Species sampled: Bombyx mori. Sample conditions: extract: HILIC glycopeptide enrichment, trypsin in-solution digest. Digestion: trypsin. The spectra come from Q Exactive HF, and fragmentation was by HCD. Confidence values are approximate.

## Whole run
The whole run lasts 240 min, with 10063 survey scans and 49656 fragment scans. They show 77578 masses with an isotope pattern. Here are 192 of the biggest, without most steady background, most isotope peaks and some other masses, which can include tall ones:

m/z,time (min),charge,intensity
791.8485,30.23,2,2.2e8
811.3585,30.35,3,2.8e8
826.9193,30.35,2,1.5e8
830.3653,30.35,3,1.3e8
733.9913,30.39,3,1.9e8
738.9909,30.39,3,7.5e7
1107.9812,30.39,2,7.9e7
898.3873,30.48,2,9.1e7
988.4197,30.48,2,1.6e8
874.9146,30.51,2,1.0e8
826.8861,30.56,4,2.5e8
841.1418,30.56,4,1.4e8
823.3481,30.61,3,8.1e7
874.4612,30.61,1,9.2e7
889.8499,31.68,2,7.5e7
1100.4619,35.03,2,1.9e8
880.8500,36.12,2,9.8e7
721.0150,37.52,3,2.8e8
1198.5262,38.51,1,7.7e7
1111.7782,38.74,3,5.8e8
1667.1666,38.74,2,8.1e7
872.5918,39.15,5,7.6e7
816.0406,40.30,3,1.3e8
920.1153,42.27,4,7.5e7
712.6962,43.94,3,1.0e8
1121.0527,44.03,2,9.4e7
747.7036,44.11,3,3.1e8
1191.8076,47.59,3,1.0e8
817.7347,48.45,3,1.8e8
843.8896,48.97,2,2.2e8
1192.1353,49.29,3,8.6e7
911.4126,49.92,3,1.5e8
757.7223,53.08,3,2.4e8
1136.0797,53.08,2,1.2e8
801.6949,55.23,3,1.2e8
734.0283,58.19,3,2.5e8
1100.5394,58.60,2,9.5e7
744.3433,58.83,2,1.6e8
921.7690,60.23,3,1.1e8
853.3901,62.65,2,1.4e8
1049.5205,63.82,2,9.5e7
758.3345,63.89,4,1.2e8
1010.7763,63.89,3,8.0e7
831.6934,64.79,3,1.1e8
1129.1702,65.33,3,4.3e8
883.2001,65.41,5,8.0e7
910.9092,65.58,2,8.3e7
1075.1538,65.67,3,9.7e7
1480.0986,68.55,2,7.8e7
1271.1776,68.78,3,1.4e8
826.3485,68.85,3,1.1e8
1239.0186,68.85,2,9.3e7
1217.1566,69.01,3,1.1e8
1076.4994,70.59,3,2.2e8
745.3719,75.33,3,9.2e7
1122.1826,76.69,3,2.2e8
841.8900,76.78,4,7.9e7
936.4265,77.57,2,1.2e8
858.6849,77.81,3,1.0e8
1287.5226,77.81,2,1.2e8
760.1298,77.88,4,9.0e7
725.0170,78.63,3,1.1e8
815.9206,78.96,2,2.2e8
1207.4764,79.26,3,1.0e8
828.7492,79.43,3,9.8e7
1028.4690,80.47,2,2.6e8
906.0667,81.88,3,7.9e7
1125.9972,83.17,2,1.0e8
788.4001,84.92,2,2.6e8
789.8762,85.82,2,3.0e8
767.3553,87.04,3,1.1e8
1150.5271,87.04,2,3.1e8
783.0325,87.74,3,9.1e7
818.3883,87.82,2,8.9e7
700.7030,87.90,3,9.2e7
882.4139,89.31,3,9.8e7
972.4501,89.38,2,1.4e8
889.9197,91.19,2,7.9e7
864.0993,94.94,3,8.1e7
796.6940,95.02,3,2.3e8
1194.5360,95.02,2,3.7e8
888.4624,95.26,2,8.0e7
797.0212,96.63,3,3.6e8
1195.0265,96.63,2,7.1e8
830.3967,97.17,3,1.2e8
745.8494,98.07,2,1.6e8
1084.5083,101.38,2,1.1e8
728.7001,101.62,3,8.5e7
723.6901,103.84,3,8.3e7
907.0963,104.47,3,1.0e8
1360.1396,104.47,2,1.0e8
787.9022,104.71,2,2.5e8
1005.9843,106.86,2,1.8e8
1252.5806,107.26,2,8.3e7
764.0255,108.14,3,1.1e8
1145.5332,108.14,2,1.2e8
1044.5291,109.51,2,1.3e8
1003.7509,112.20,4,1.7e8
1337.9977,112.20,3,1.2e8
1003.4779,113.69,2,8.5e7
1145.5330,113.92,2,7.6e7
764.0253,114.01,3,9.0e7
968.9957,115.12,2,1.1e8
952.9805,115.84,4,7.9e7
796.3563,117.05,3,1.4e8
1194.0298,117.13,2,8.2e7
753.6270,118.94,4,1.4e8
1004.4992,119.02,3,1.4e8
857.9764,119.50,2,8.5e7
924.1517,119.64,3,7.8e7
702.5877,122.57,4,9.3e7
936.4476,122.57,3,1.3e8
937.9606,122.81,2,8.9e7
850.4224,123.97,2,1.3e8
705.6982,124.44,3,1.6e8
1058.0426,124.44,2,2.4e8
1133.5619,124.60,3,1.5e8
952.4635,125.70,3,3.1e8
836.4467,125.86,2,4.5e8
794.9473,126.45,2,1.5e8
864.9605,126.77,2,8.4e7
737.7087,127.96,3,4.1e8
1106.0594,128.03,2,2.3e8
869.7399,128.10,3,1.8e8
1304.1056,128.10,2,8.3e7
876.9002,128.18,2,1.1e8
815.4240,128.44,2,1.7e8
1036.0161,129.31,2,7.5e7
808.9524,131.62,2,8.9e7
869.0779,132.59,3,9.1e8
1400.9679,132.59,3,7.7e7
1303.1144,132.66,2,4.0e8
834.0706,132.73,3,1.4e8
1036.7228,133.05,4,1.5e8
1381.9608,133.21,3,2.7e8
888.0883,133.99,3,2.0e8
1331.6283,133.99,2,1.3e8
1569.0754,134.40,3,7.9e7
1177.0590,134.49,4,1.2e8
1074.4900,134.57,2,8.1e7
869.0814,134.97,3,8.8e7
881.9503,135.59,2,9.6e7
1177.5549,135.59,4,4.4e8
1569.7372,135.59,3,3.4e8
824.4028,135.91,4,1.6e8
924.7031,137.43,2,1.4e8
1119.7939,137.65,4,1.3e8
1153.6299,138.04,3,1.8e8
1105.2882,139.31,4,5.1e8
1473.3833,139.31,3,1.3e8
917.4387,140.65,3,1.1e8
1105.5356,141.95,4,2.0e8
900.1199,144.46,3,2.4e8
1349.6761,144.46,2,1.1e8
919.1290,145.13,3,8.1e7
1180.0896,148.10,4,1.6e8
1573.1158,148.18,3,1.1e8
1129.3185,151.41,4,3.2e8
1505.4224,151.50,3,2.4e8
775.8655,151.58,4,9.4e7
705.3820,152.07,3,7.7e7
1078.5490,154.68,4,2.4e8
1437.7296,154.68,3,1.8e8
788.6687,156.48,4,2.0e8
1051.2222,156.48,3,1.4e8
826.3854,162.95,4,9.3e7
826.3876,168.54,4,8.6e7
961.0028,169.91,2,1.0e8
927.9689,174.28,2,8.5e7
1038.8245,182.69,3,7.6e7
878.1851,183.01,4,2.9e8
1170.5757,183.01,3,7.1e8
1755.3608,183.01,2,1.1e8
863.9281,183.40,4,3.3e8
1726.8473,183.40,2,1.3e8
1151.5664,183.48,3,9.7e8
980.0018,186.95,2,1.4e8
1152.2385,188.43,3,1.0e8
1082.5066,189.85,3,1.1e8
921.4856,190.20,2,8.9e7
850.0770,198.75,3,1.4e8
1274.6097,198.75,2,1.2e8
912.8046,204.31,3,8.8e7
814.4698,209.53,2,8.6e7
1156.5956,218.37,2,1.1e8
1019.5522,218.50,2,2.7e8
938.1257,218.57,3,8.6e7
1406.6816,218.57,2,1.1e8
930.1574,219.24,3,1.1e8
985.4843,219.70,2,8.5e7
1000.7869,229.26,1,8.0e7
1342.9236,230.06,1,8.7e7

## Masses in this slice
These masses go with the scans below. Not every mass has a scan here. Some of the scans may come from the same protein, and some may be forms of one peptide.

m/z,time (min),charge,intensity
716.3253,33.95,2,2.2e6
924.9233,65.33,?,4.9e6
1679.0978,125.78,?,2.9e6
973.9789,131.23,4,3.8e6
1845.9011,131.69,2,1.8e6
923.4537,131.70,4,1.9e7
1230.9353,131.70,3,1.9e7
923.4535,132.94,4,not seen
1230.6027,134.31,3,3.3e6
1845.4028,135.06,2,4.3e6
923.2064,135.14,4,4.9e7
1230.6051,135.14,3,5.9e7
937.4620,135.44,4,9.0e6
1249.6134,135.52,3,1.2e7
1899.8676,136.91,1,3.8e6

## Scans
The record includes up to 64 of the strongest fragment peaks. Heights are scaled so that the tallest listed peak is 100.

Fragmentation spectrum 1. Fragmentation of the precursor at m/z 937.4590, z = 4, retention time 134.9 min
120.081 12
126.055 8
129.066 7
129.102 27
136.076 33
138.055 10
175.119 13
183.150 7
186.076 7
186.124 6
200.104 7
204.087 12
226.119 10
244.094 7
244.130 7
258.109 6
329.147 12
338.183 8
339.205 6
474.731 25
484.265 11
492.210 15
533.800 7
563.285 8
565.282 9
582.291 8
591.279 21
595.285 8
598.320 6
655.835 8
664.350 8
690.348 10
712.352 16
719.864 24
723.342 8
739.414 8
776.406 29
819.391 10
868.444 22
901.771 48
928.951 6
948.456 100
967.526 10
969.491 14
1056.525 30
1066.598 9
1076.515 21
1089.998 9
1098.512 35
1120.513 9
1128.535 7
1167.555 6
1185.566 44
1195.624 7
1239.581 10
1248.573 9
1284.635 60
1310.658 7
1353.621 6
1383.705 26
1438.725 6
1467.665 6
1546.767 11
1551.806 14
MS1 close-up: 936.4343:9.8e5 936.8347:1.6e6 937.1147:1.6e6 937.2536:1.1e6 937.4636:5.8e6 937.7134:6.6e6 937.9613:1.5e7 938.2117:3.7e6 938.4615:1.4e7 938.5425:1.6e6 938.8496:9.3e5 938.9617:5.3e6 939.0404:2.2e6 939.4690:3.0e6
Suggested sequence: (cam)-VSLKPEQQVEDQLPLEQNFNNYQPQQQEYR - about even, 40%
Source protein: Putative cuticle protein (BmorCPR34, C0H6M6), if the peptide is right
Fragment ions:
  948.456 y7
  1098.512 y17++
  136.076 Y immonium
  776.406 b13++
  129.102 a1
  474.731 y7++
  719.864 b12++
  1076.515 y8
  1551.806 b13
  175.119 y1
  120.081 F immonium
  484.265 b8++
  1239.581 y9
  226.119 b2-H2O
  967.526 b8
  1089.998 y17-NH3++
  1066.598 b9
  338.183 y2
  723.342 y5
  655.835 b11++
  595.285 y4
  582.291 internal PEQQV
  1310.658 b11
  244.094 internal DQ
  244.130 b2
  533.800 b9++
  1353.621 y10
  1467.665 y11
  339.205 b3-H2O
  598.320 b10++
  258.109 internal EQ
  1438.725 b12

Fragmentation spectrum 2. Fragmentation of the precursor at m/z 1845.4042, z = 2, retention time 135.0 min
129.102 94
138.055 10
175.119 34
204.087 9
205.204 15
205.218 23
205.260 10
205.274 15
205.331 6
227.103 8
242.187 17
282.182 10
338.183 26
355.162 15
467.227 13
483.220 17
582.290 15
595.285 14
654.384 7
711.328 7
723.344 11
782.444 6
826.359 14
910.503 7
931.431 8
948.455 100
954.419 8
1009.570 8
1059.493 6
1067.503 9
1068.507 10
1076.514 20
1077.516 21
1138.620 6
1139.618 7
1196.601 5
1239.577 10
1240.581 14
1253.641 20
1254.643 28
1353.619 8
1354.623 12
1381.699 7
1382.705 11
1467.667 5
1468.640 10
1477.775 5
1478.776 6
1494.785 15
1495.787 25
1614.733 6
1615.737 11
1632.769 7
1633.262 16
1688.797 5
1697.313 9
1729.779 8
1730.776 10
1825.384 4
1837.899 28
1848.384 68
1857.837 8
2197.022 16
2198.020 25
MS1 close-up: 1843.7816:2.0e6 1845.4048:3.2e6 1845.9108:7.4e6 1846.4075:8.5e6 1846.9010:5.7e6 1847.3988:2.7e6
Suggested sequence: VSLKPEQQVEDQLPLEQNFNNYQPQQQEYR - almost certain, 99%
Source protein: Putative cuticle protein (BmorCPR34, C0H6M6)
Fragment ions:
  948.455 y7
  175.119 y1
  1254.643 b11 iso1
  338.183 y2
  1495.787 b13 iso1
  1077.516 y8 iso1
  1253.641 b11
  1076.514 y8
  483.220 internal PEQQ
  355.162 internal PEQ
  1494.785 b13
  582.290 internal PEQQV
  1240.581 y9 iso1
  595.285 y4
  467.227 y3
  1354.623 y10 iso1
  723.344 y5
  1382.705 b12 iso1
  1615.737 y12 iso1
  282.182 b3-H2O
  1239.577 y9
  1009.570 b9
  931.431 y7-NH3
  1353.619 y10
  1381.699 b12
  910.503 b8
  1139.618 b10 iso1
  711.328 internal PEQQVE
  654.384 b6
  1614.733 y12
  1059.493 y8-NH3
  1138.620 b10
  782.444 b7
  1467.667 y11

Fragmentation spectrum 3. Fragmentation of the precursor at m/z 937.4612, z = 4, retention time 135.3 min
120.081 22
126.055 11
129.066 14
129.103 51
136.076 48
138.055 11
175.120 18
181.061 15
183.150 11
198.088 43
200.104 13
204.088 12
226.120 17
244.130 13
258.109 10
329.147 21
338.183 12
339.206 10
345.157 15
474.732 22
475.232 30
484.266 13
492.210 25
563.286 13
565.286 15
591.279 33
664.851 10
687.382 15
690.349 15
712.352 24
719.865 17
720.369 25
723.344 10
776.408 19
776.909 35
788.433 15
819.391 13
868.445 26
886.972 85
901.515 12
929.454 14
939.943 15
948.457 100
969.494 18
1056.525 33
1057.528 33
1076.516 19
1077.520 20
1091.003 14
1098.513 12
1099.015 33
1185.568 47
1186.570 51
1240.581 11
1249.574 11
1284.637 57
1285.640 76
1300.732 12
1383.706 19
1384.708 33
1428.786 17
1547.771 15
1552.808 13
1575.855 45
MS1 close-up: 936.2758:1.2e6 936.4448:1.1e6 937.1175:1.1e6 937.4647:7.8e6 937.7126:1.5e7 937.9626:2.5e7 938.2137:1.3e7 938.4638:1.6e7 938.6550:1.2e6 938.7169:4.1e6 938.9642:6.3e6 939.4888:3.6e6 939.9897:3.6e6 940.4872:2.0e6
Suggested sequence: (cam)-VSLKPEQQVEDQLPLEQNFNNYQPQQQEYR - less likely, 35%
Source protein: Putative cuticle protein (BmorCPR34, C0H6M6), if the peptide is right
Fragment ions:
  948.457 y7
  129.103 a1
  136.076 Y immonium
  776.909 b13++ iso1
  720.369 b12++ iso1
  120.081 F immonium
  474.732 y7++
  1077.520 y8 iso1
  776.408 b13++
  1076.516 y8
  175.120 y1
  719.865 b12++
  226.120 b2-H2O
  484.266 b8++
  244.130 b2
  338.183 y2
  1098.513 y17++
  339.206 b3-H2O
  723.344 y5

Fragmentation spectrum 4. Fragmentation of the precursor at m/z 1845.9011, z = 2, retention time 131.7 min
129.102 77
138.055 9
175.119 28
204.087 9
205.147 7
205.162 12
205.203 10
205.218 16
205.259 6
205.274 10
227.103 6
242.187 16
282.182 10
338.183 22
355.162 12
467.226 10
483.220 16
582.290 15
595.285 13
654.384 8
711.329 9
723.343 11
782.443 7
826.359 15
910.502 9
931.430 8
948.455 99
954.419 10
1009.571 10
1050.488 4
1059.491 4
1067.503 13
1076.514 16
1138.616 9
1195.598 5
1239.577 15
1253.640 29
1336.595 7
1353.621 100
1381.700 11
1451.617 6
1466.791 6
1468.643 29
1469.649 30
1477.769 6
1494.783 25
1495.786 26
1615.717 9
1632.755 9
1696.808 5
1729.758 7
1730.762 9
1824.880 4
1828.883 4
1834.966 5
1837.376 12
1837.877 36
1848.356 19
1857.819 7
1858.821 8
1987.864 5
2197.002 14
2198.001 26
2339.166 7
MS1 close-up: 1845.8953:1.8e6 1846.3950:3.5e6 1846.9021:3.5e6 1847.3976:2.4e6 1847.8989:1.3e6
Against scan 2, the neutral mass is about 0.99 Da heavier. Shared peaks include scan 2's y2, y3, y4, y5, y7, y8, y9 and y10. Moved by the same mass: scan 2's y11 to 1468.643, y12 to 1615.717.
Suggested sequence: VSLKPEQQVEDQLPLEQNFN(deam)NYQPQQQEYR - almost certain, 98%
Source protein: Putative cuticle protein (BmorCPR34, C0H6M6)
Fragment ions:
  1353.621 y10
  948.455 y7
  1837.877 precursor-NH3++ iso1
  1469.649 y11 iso1
  1468.643 y11
  1253.640 b11
  175.119 y1
  2198.001 y17 iso1
  1495.786 b13 iso1
  1494.783 b13
  338.183 y2
  483.220 internal PEQQ
  1076.514 y8
  242.187 internal LK
  582.290 internal PEQQV
  1239.577 y9
  2197.002 y17
  595.285 y4
  355.162 internal PEQ
  1837.376 precursor-NH3++
  1381.700 b12
  723.343 y5
  467.226 y3
  1009.571 b9
  282.182 b3-H2O
  910.502 b8
  1730.762 y13 iso1
  711.329 internal PEQQVE
  1615.717 y12
  1138.616 b10
  1858.821 y14 iso1
  654.384 b6
  931.430 y7-NH3
  782.443 b7
  1336.595 y10-NH3
  1729.758 y13
  1857.819 y14
  1466.791 a13
  227.103 internal PE
  1477.769 b13-NH3
  1451.617 y11-NH3
  1059.491 y8-NH3

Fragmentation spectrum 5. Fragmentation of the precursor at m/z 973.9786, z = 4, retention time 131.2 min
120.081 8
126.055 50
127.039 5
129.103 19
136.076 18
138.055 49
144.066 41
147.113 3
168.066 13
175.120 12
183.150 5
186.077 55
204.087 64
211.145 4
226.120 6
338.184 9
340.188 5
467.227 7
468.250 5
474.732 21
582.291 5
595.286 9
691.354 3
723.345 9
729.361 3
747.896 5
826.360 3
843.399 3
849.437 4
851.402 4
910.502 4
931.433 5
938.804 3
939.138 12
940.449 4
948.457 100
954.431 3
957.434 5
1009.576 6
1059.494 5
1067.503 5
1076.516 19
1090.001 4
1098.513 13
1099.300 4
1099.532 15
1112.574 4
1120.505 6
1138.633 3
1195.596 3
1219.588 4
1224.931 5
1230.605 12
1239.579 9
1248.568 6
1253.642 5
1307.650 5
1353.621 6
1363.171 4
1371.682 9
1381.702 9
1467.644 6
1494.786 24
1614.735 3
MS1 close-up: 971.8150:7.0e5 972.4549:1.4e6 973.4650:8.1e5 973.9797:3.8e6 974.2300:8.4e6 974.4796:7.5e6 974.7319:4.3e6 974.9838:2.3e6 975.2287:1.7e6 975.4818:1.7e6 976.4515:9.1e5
Suggested sequence: VS(O-HexNAc1)LKPEQQVEDQLPLEQNFNNYQPQQQEYR - highly likely, 90%
Source protein: Putative cuticle protein (BmorCPR34, C0H6M6)
Fragment ions:
  948.457 y7
  204.087 ox HexNAc
  186.077 ox HexNAc-H2O
  138.055 ox HexNAc fragment
  144.066 ox HexNAc fragment
  1494.786 b13
  474.732 y7++
  1076.516 y8
  136.076 Y immonium
  168.066 ox HexNAc-2H2O
  1098.513 y17++
  175.120 y1
  1230.605 Y0+++
  338.184 y2
  1239.579 y9
  1381.702 b12
  1371.682 b23++
  723.345 y5
  595.286 y4
  120.081 F immonium
  467.227 y3
  1353.621 y10
  1009.576 b9
  226.120 internal QP
  582.291 internal PEQQV
  747.896 b13++
  183.150 internal LP-CO
  1307.650 b22++
  1059.494 y8-NH3
  1253.642 b11
  931.433 y7-NH3
  340.188 internal PLE
  468.250 internal PLEQ
  211.145 internal LP
  1090.001 y17-NH3++
  910.502 b8
  851.402 y6
  1363.171 b23-NH3++
  729.361 internal PLEQNF
  691.354 b12++
  1614.735 y12

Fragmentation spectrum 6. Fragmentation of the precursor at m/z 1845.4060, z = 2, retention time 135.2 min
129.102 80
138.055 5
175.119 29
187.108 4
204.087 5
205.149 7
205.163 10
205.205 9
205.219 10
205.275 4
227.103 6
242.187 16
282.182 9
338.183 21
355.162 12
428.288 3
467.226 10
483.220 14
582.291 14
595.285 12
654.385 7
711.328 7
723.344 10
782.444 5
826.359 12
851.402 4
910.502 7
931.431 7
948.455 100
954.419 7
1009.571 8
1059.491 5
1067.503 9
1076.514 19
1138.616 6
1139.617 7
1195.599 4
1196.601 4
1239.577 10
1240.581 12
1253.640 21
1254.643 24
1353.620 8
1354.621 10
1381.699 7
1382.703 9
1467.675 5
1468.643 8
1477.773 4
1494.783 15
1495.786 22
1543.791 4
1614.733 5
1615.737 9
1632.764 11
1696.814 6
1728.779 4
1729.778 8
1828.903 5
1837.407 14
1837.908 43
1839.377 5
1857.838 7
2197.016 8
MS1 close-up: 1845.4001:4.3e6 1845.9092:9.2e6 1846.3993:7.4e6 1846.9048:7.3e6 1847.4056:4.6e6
The same precursor as scan 2 and at about the same time. The peaks in common include that scan's y4, y5, y7, y8, y9, y10, y11 and y12.
Suggested sequence: VSLKPEQQVEDQLPLEQNFNNYQPQQQEYR - almost certain, 99%
Source protein: Putative cuticle protein (BmorCPR34, C0H6M6)
Fragment ions:
  948.455 y7
  175.119 y1
  1254.643 b11 iso1
  1495.786 b13 iso1
  338.183 y2
  1253.640 b11
  1076.514 y8
  242.187 internal LK
  1494.783 b13
  483.220 internal PEQQ
  582.291 internal PEQQV
  595.285 y4
  355.162 internal PEQ
  1240.581 y9 iso1
  1239.577 y9
  723.344 y5
  467.226 y3
  1354.621 y10 iso1
  1615.737 y12 iso1
  1382.703 b12 iso1
  282.182 b3-H2O
  1353.620 y10
  1009.571 b9
  1729.778 y13 iso1
  931.431 y7-NH3
  1381.699 b12
  910.502 b8
  711.328 internal PEQQVE
  654.385 b6
  1139.617 b10 iso1
  227.103 internal PE
  1138.616 b10
  1614.733 y12
  1059.491 y8-NH3
  782.444 b7
  1467.675 y11
  187.108 b2
  1728.779 y13
  851.402 y6
  428.288 b4

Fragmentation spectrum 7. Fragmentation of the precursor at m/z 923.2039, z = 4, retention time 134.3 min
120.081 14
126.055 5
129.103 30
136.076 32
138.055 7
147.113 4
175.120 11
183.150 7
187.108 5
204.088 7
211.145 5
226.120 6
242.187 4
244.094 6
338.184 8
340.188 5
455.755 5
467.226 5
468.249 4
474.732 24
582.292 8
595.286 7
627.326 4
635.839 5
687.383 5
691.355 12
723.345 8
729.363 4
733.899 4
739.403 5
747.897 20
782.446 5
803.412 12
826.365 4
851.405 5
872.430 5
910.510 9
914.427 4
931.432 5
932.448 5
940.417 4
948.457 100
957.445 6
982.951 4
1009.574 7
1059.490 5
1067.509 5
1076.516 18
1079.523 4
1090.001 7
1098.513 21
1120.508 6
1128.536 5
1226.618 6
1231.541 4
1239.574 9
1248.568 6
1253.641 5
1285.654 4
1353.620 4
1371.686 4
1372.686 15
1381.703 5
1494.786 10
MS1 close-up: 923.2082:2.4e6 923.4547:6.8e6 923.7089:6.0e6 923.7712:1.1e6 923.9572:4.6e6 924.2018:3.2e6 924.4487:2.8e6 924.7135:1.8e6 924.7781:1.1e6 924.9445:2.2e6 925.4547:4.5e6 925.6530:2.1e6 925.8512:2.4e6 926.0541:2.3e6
Same neutral mass as scan 2, in a different charge state. Shared peaks include that scan's y2, y3, y4, y5, y7, y8, y9 and y10.
Suggested sequence: VSLKPEQQVEDQLPLEQNFNNYQPQQQEYR - almost certain, 99%
Source protein: Putative cuticle protein (BmorCPR34, C0H6M6)
Fragment ions:
  948.457 y7
  136.076 Y immonium
  474.732 y7++
  1098.513 y17++
  747.897 b13++
  1076.516 y8
  120.081 F immonium
  691.355 b12++
  175.120 y1
  1494.786 b13
  1239.574 y9
  910.510 b8
  338.184 y2
  723.345 y5
  582.292 internal PEQQV
  183.150 internal LP-CO
  1009.574 b9
  595.286 y4
  1090.001 y17-NH3++
  244.094 internal DQ
  226.120 internal QP
  455.755 b8++
  1059.490 y8-NH3
  1381.703 b12
  467.226 y3
  1253.641 b11
  187.108 b2
  340.188 internal PLE
  782.446 b7
  211.145 internal LP
  931.432 y7-NH3
  851.405 y6
  1371.686 b23++
  627.326 b11++
  1353.620 y10
  468.249 internal PLEQ
  242.187 internal LK
  729.363 internal PLEQNF

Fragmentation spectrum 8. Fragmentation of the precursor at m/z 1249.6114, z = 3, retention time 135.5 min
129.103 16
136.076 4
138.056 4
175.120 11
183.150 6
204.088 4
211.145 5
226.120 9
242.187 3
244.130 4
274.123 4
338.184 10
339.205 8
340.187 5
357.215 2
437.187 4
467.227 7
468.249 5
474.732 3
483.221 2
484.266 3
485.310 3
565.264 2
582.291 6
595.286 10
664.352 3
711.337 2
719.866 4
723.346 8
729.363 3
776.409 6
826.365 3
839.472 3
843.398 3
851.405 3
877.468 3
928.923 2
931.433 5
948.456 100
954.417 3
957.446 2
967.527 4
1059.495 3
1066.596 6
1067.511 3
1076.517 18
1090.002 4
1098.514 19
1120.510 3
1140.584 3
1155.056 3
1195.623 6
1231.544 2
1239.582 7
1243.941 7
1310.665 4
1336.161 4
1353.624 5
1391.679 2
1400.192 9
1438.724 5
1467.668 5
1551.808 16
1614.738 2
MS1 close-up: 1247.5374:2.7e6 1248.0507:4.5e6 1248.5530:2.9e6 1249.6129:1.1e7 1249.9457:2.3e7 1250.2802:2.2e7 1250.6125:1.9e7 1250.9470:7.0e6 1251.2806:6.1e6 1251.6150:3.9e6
Suggested sequence: (cam)-VSLKPEQQVEDQLPLEQNFNNYQPQQQEYR - about even, 45%
Source protein: Putative cuticle protein (BmorCPR34, C0H6M6), if the peptide is right
Fragment ions:
  948.456 y7
  1098.514 y17++
  1076.517 y8
  129.103 a1
  1551.808 b13
  175.120 y1
  595.286 y4
  338.184 y2
  226.120 b2-H2O
  1400.192 b23++
  339.205 b3-H2O
  723.346 y5
  1239.582 y9
  1243.941 precursor-NH3+++
  467.227 y3
  776.409 b13++
  582.291 internal PEQQV
  183.150 internal LP-CO
  1066.596 b9
  340.187 internal PLE
  1467.668 y11
  211.145 internal LP
  468.249 internal PLEQ
  1353.624 y10
  1438.724 b12
  931.433 y7-NH3
  136.076 Y immonium
  719.866 b12++
  1090.002 y17-NH3++
  1310.665 b11
  244.130 b2
  967.527 b8
  1336.161 b22++
  1059.495 y8-NH3
  485.310 b4
  242.187 internal LK
  729.363 internal PLEQNF
  1140.584 b19++
  474.732 y7++
  484.266 b8++
  851.405 y6
  839.472 b7
  1155.056 y18++
  357.215 b3
  1614.738 y12
  1391.679 b23-NH3++
  711.337 internal PEQQVE
  928.923 y14++
  483.221 internal PEQQ

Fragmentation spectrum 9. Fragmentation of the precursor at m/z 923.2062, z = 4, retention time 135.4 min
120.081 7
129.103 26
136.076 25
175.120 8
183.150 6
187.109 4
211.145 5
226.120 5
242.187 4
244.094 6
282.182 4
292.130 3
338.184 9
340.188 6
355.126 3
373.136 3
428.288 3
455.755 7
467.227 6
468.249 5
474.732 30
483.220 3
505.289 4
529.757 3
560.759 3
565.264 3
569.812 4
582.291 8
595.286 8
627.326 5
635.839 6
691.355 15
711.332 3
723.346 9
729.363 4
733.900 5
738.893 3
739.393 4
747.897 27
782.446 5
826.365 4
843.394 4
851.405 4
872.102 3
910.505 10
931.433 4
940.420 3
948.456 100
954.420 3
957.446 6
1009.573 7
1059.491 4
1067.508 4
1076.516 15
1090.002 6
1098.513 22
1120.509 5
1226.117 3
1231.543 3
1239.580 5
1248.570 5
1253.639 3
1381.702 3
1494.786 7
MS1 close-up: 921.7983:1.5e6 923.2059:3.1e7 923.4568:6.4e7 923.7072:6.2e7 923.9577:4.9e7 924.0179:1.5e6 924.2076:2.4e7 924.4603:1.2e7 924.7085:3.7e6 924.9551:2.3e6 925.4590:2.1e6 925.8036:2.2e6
Same neutral mass as scan 6, at another charge and at about the same time. Recurring here: that scan's y2, y3, y4, y5, y6, y7, y8 and y9.
Suggested sequence: VSLKPEQQVEDQLPLEQNFNNYQPQQQEYR - almost certain, 99%
Source protein: Putative cuticle protein (BmorCPR34, C0H6M6)
Fragment ions:
  948.456 y7
  474.732 y7++
  747.897 b13++
  136.076 Y immonium
  1098.513 y17++
  691.355 b12++
  1076.516 y8
  910.505 b8
  338.184 y2
  723.346 y5
  582.291 internal PEQQV
  175.120 y1
  595.286 y4
  455.755 b8++
  120.081 F immonium
  1009.573 b9
  1494.786 b13
  1090.002 y17-NH3++
  183.150 internal LP-CO
  467.227 y3
  244.094 internal DQ
  340.188 internal PLE
  627.326 b11++
  468.249 internal PLEQ
  782.446 b7
  211.145 internal LP
  226.120 internal QP
  1239.580 y9
  851.405 y6
  505.289 b9++
  187.109 b2
  931.433 y7-NH3
  569.812 b10++
  729.363 internal PLEQNF
  242.187 internal LK
  282.182 b3-H2O
  1059.491 y8-NH3
  739.393 b13-H2O++ iso1
  292.130 internal YQ
  1253.639 b11
  428.288 b4
  373.136 internal EDQ
  1381.702 b12
  1226.117 b21++
  355.126 internal EDQ-H2O
  529.757 y8-H2O++
  738.893 b13-H2O++
  711.332 internal PEQQVE
  483.220 internal PEQQ

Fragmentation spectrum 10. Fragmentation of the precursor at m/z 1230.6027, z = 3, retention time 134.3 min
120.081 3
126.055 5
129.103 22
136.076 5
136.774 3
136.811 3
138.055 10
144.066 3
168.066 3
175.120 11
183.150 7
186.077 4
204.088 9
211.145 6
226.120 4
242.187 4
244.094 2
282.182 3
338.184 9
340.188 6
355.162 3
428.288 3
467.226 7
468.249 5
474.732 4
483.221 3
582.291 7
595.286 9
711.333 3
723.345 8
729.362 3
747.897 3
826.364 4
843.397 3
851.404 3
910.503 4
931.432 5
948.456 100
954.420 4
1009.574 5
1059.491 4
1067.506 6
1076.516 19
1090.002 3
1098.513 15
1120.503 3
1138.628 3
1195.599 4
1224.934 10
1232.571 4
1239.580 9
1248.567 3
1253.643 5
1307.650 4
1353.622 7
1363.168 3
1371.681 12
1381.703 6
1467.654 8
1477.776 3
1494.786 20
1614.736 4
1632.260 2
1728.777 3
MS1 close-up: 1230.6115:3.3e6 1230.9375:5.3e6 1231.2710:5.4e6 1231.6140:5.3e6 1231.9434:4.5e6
The same neutral mass as scan 7, at another charge and at about the same time. The peaks in common include that scan's y5, y6, y7, y7++, y8, y9, y10 and y17++.
Suggested sequence: VSLKPEQQVEDQLPLEQNFNNYQPQQQEYR - almost certain, 99%
Source protein: Putative cuticle protein (BmorCPR34, C0H6M6)
Fragment ions:
  948.456 y7
  1494.786 b13
  1076.516 y8
  1098.513 y17++
  1371.681 b23++
  175.120 y1
  1224.934 precursor-NH3+++
  338.184 y2
  1239.580 y9
  595.286 y4
  723.345 y5
  467.226 y3
  1353.622 y10
  582.291 internal PEQQV
  183.150 internal LP-CO
  340.188 internal PLE
  1381.703 b12
  211.145 internal LP
  1253.643 b11
  1009.574 b9
  931.432 y7-NH3
  468.249 internal PLEQ
  136.076 Y immonium
  910.503 b8
  1307.650 b22++
  1059.491 y8-NH3
  1614.736 y12
  242.187 internal LK
  226.120 internal QP
  474.732 y7++
  1728.777 y13
  483.221 internal PEQQ
  1363.168 b23-NH3++
  1090.002 y17-NH3++
  729.362 internal PLEQNF
  851.404 y6
  120.081 F immonium
  747.897 b13++
  355.162 internal PEQ
  282.182 b3-H2O
  711.333 internal PEQQVE
  428.288 b4
  244.094 internal DQ

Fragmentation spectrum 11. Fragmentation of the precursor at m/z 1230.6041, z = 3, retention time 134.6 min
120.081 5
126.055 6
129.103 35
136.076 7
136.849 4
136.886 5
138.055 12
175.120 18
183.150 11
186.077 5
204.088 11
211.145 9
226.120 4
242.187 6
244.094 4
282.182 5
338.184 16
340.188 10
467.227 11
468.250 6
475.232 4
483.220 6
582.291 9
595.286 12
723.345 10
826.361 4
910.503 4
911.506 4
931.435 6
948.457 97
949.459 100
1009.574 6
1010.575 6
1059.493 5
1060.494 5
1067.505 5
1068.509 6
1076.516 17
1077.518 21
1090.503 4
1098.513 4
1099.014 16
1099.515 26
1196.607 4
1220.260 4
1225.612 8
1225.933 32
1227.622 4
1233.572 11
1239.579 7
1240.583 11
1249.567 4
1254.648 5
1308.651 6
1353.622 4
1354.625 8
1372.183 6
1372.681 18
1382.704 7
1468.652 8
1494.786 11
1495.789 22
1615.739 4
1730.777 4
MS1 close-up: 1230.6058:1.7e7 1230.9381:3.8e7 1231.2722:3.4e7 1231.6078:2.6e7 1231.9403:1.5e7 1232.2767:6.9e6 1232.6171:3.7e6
Same neutral mass as scan 2, in a different charge state and at about the same time. The peaks in common include scan 2's y2, y3, y4, y5, y7, y8, y9 and y10.
Suggested sequence: VSLKPEQQVEDQLPLEQNFNNYQPQQQEYR - highly likely, 90%
Source protein: Putative cuticle protein (BmorCPR34, C0H6M6)
Fragment ions:
  949.459 y7 iso1
  948.457 y7
  1077.518 y8 iso1
  175.120 y1
  1076.516 y8
  338.184 y2
  595.286 y4
  1494.786 b13
  467.227 y3
  723.345 y5
  340.188 internal PLE
  582.291 internal PEQQV
  136.076 Y immonium
  1239.579 y9
  468.250 internal PLEQ
  1010.575 b9 iso1
  483.220 internal PEQQ
  1009.574 b9
  931.435 y7-NH3
  1060.494 y8-NH3 iso1
  120.081 F immonium
  1059.493 y8-NH3
  282.182 b3-H2O
  911.506 b8 iso1
  910.503 b8
  1353.622 y10
  1098.513 y17++

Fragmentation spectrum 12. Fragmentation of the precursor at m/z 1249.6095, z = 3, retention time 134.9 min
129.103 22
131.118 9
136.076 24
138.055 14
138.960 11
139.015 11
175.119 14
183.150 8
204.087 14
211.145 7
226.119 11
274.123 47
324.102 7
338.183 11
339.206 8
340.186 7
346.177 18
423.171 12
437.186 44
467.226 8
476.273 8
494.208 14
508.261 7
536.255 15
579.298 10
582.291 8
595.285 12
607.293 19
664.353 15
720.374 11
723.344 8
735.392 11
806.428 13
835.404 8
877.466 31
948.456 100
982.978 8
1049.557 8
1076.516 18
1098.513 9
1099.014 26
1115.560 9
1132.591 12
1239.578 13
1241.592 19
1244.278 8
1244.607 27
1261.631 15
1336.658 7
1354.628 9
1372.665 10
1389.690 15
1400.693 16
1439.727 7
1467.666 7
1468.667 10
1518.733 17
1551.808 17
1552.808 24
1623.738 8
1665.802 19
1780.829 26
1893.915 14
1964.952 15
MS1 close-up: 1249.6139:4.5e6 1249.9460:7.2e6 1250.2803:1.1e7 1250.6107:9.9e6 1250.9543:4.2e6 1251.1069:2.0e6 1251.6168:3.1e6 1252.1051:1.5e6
Suggested sequence: (cam)-VSLKPEQQVEDQLPLEQNFNNYQPQQQEYR - about even, 40%
Source protein: Putative cuticle protein (BmorCPR34, C0H6M6), if the peptide is right
Fragment ions:
  948.456 y7
  136.076 Y immonium
  1552.808 b13 iso1
  129.103 a1
  1076.516 y8
  1551.808 b13
  175.119 y1
  1239.578 y9
  595.285 y4
  338.183 y2
  226.119 b2-H2O
  1468.667 y11 iso1
  1098.513 y17++
  723.344 y5
  1049.557 b9-NH3
  339.206 b3-H2O
  467.226 y3
  582.291 internal PEQQV
  1467.666 y11
  340.186 internal PLE

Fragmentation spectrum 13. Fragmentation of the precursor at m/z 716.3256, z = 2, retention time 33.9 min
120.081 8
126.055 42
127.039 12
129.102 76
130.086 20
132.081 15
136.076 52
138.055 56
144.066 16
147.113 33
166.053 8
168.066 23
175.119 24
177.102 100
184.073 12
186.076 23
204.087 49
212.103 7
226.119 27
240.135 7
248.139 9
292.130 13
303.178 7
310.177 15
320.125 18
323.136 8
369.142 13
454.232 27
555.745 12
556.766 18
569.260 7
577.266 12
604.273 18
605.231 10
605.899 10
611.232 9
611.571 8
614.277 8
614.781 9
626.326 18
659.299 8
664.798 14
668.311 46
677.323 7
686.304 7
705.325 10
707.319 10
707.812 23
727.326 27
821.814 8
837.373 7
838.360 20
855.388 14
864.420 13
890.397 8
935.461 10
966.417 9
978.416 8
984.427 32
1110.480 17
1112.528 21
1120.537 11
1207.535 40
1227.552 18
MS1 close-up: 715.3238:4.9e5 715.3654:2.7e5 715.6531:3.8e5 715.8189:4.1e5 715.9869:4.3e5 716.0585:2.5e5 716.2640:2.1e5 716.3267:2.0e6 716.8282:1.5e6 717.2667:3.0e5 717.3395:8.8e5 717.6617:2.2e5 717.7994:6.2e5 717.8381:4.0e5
Suggested sequence: (cam)-FDKEQGTDGSYK - highly likely, 85%
Source protein: Putative cuticle protein (BmorCPR34, C0H6M6)
Fragment ions:
  177.102 a1
  129.102 y1-H2O
  136.076 Y immonium
  147.113 y1
  984.427 y9
  727.326 y7
  454.232 y4
  707.812 precursor-NH3++
  1112.528 y10
  838.360 y8-NH3
  130.086 y1-NH3
  320.125 b2
  556.766 y10++
  1227.552 y11
  310.177 y2
  855.388 y8
  292.130 a2
  577.266 b4
  707.319 precursor-H2O++
  705.325 b5
  614.781 y11++ iso1
  966.417 y9-H2O
  614.277 y11++
  120.081 F immonium
  978.416 b8
  569.260 y5
  677.323 a5
  837.373 y8-H2O

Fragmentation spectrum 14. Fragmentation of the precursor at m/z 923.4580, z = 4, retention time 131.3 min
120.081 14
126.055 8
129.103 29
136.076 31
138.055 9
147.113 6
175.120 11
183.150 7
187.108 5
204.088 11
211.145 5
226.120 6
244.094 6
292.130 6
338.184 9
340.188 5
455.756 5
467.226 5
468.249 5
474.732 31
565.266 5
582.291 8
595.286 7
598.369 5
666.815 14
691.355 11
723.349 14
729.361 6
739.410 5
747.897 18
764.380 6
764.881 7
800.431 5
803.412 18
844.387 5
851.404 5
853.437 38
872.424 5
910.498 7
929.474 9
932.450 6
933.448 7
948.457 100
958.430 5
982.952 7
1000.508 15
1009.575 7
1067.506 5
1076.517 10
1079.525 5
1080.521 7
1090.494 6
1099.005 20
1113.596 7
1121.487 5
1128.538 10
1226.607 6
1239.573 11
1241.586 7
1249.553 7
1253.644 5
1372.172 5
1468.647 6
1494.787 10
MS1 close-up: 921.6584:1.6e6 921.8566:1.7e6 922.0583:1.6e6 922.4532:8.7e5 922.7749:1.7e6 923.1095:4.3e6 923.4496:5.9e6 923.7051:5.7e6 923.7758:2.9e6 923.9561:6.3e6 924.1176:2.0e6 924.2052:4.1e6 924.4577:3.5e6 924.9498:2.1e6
Suggested sequence: VSLKPEQQVEDQLPLEQNFN(deam)NYQPQQQEYR - about even, 45%; alternatively VSLKPEQQVEDQLPLEQNFNN(deam)YQPQQQEYR - about even, 40%; alternatively VSLKPEQQVEDQLPLEQN(deam)FNNYQPQQQEYR - less likely, 10%
Source protein: Putative cuticle protein (BmorCPR34, C0H6M6)
Fragment ions (first sequence):
  948.457 y7
  136.076 Y immonium
  474.732 y7++
  1099.005 y17++
  747.897 b13++
  120.081 F immonium
  723.349 y5
  175.120 y1
  691.355 b12++
  1239.573 y9
  1494.787 b13
  1076.517 y8
  338.184 y2
  582.291 internal PEQQV
  183.150 internal LP-CO
  595.286 y4
  910.498 b8
  1009.575 b9
  226.120 internal QP
  729.361 internal PLEQNF
  1468.647 y11
  244.094 internal DQ
  1090.494 y17-NH3++
  1226.607 b21++
  292.130 internal YQ
  211.145 internal LP
  340.188 internal PLE
  455.756 b8++
  187.108 b2
  467.226 y3
  468.249 internal PLEQ
  851.404 y6
  1372.172 b23++
  1253.644 b11

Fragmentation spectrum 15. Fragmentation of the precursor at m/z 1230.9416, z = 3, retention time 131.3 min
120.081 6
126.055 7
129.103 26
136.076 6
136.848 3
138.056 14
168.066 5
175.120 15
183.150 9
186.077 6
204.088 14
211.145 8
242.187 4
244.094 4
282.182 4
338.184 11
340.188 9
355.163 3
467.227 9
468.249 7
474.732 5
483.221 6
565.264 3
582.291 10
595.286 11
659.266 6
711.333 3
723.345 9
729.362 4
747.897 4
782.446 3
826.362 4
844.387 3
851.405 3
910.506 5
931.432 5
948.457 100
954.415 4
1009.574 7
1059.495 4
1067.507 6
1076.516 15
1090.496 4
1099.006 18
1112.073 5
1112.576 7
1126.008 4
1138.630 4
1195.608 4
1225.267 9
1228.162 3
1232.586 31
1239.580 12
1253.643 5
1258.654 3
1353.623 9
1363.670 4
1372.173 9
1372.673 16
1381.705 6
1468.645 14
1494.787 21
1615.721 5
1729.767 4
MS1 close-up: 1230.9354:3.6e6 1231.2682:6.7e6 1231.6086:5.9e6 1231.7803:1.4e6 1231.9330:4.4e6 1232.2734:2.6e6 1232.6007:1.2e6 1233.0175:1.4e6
The same neutral mass as scan 4, at another charge and at about the same time. Shared peaks include scan 4's y5, y7, y8, y9, y10, y11, y12 and y13.
Suggested sequence: VSLKPEQQVEDQLPLEQNFN(deam)NYQPQQQEYR - highly likely, 95%
Source protein: Putative cuticle protein (BmorCPR34, C0H6M6)
Fragment ions:
  948.457 y7
  1494.787 b13
  1099.006 y17++
  1372.673 b23++ iso1
  1076.516 y8
  175.120 y1
  1468.645 y11
  1239.580 y9
  338.184 y2
  595.286 y4
  582.291 internal PEQQV
  1353.623 y10
  723.345 y5
  183.150 internal LP-CO
  1225.267 precursor-NH3+++
  467.227 y3
  1372.173 b23++
  340.188 internal PLE
  211.145 internal LP
  1112.576 b19++ iso1
  468.249 internal PLEQ
  1009.574 b9
  1381.705 b12
  136.076 Y immonium
  120.081 F immonium
  483.221 internal PEQQ
  1253.643 b11
  931.432 y7-NH3
  474.732 y7++
  910.506 b8
  1112.073 b19++
  1615.721 y12
  729.362 internal PLEQNF
  242.187 internal LK
  244.094 internal DQ
  1090.496 y17-NH3++
  282.182 b3-H2O
  747.897 b13++
  1729.767 y13
  1059.495 y8-NH3
  711.333 internal PEQQVE
  355.163 internal PEQ
  851.405 y6
  782.446 b7

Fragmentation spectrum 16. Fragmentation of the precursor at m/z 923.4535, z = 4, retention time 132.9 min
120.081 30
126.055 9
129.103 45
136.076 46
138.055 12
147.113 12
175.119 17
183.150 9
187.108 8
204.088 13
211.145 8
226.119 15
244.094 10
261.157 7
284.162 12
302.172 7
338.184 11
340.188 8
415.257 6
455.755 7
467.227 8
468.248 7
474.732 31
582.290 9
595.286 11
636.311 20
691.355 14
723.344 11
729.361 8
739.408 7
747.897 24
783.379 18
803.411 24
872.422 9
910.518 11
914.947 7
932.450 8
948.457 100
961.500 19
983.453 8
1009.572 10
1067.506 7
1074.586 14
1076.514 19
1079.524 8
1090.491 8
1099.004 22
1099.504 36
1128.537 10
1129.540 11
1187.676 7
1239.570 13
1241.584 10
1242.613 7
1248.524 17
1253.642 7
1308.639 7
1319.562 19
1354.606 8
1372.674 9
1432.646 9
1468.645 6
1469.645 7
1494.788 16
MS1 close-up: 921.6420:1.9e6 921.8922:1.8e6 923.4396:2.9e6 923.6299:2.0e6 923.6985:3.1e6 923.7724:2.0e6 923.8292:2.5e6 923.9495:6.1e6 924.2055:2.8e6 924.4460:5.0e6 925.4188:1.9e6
Same neutral mass as scan 4, at another charge. A modification may sit on another residue here, which would move the fragments between the two sites. The peaks in common include scan 4's y2, y3, y4, y5, y7, y8, y9 and y11.
Suggested sequence: VSLKPEQQVEDQLPLEQNFNN(deam)YQPQQQEYR - highly likely, 90%; alternatively VSLKPEQQVEDQLPLEQNFN(deam)NYQPQQQEYR - less likely, 5%
Source protein: Putative cuticle protein (BmorCPR34, C0H6M6)
Fragment ions (first sequence):
  948.457 y7
  136.076 Y immonium
  1099.504 y17++ iso1
  474.732 y7++
  120.081 F immonium
  747.897 b13++
  1099.004 y17++
  1076.514 y8
  175.119 y1
  1494.788 b13
  226.119 internal QP
  691.355 b12++
  1239.570 y9
  338.184 y2
  595.286 y4
  723.344 y5
  244.094 internal DQ
  1009.572 b9
  582.290 internal PEQQV
  183.150 internal LP-CO
  467.227 y3
  1354.606 y10
  1090.491 y17-NH3++
  211.145 internal LP
  187.108 b2
  340.188 internal PLE
  729.361 internal PLEQNF
  455.755 b8++
  1469.645 y11 iso1
  468.248 internal PLEQ
  1253.642 b11
  1468.645 y11

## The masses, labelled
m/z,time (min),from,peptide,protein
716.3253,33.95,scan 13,(cam)-FDKEQGTDGSYK,BmorCPR34
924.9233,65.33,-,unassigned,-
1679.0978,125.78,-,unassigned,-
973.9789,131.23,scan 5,VS(O-HexNAc1)LKPEQQVEDQLPLEQNFNNYQPQQQEYR,BmorCPR34
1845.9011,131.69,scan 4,VSLKPEQQVEDQLPLEQNFN(deam)NYQPQQQEYR,BmorCPR34
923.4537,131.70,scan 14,VSLKPEQQVEDQLPLEQNFN(deam)NYQPQQQEYR (site uncertain),BmorCPR34
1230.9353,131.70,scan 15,VSLKPEQQVEDQLPLEQNFN(deam)NYQPQQQEYR,BmorCPR34
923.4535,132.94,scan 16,VSLKPEQQVEDQLPLEQNFNN(deam)YQPQQQEYR (site uncertain),BmorCPR34
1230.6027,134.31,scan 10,VSLKPEQQVEDQLPLEQNFNNYQPQQQEYR,BmorCPR34
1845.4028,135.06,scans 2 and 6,VSLKPEQQVEDQLPLEQNFNNYQPQQQEYR,BmorCPR34
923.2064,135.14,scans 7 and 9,VSLKPEQQVEDQLPLEQNFNNYQPQQQEYR,BmorCPR34
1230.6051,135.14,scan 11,VSLKPEQQVEDQLPLEQNFNNYQPQQQEYR,BmorCPR34
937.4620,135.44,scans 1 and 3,(cam)-VSLKPEQQVEDQLPLEQNFNNYQPQQQEYR (only a guess),"BmorCPR34, if the peptide is right"
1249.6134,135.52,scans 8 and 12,(cam)-VSLKPEQQVEDQLPLEQNFNNYQPQQQEYR (only a guess),"BmorCPR34, if the peptide is right"
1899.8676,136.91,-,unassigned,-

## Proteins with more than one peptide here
- Scans 2, 4, 5, 6, 7, 9, 10, 11, 13, 14, 15 and 16: 2 peptides of Putative cuticle protein (BmorCPR34, C0H6M6). These scans cover residues 22-51 and 76-87 of its 207 residues. Scans 1, 3, 8 and 12 may belong here too.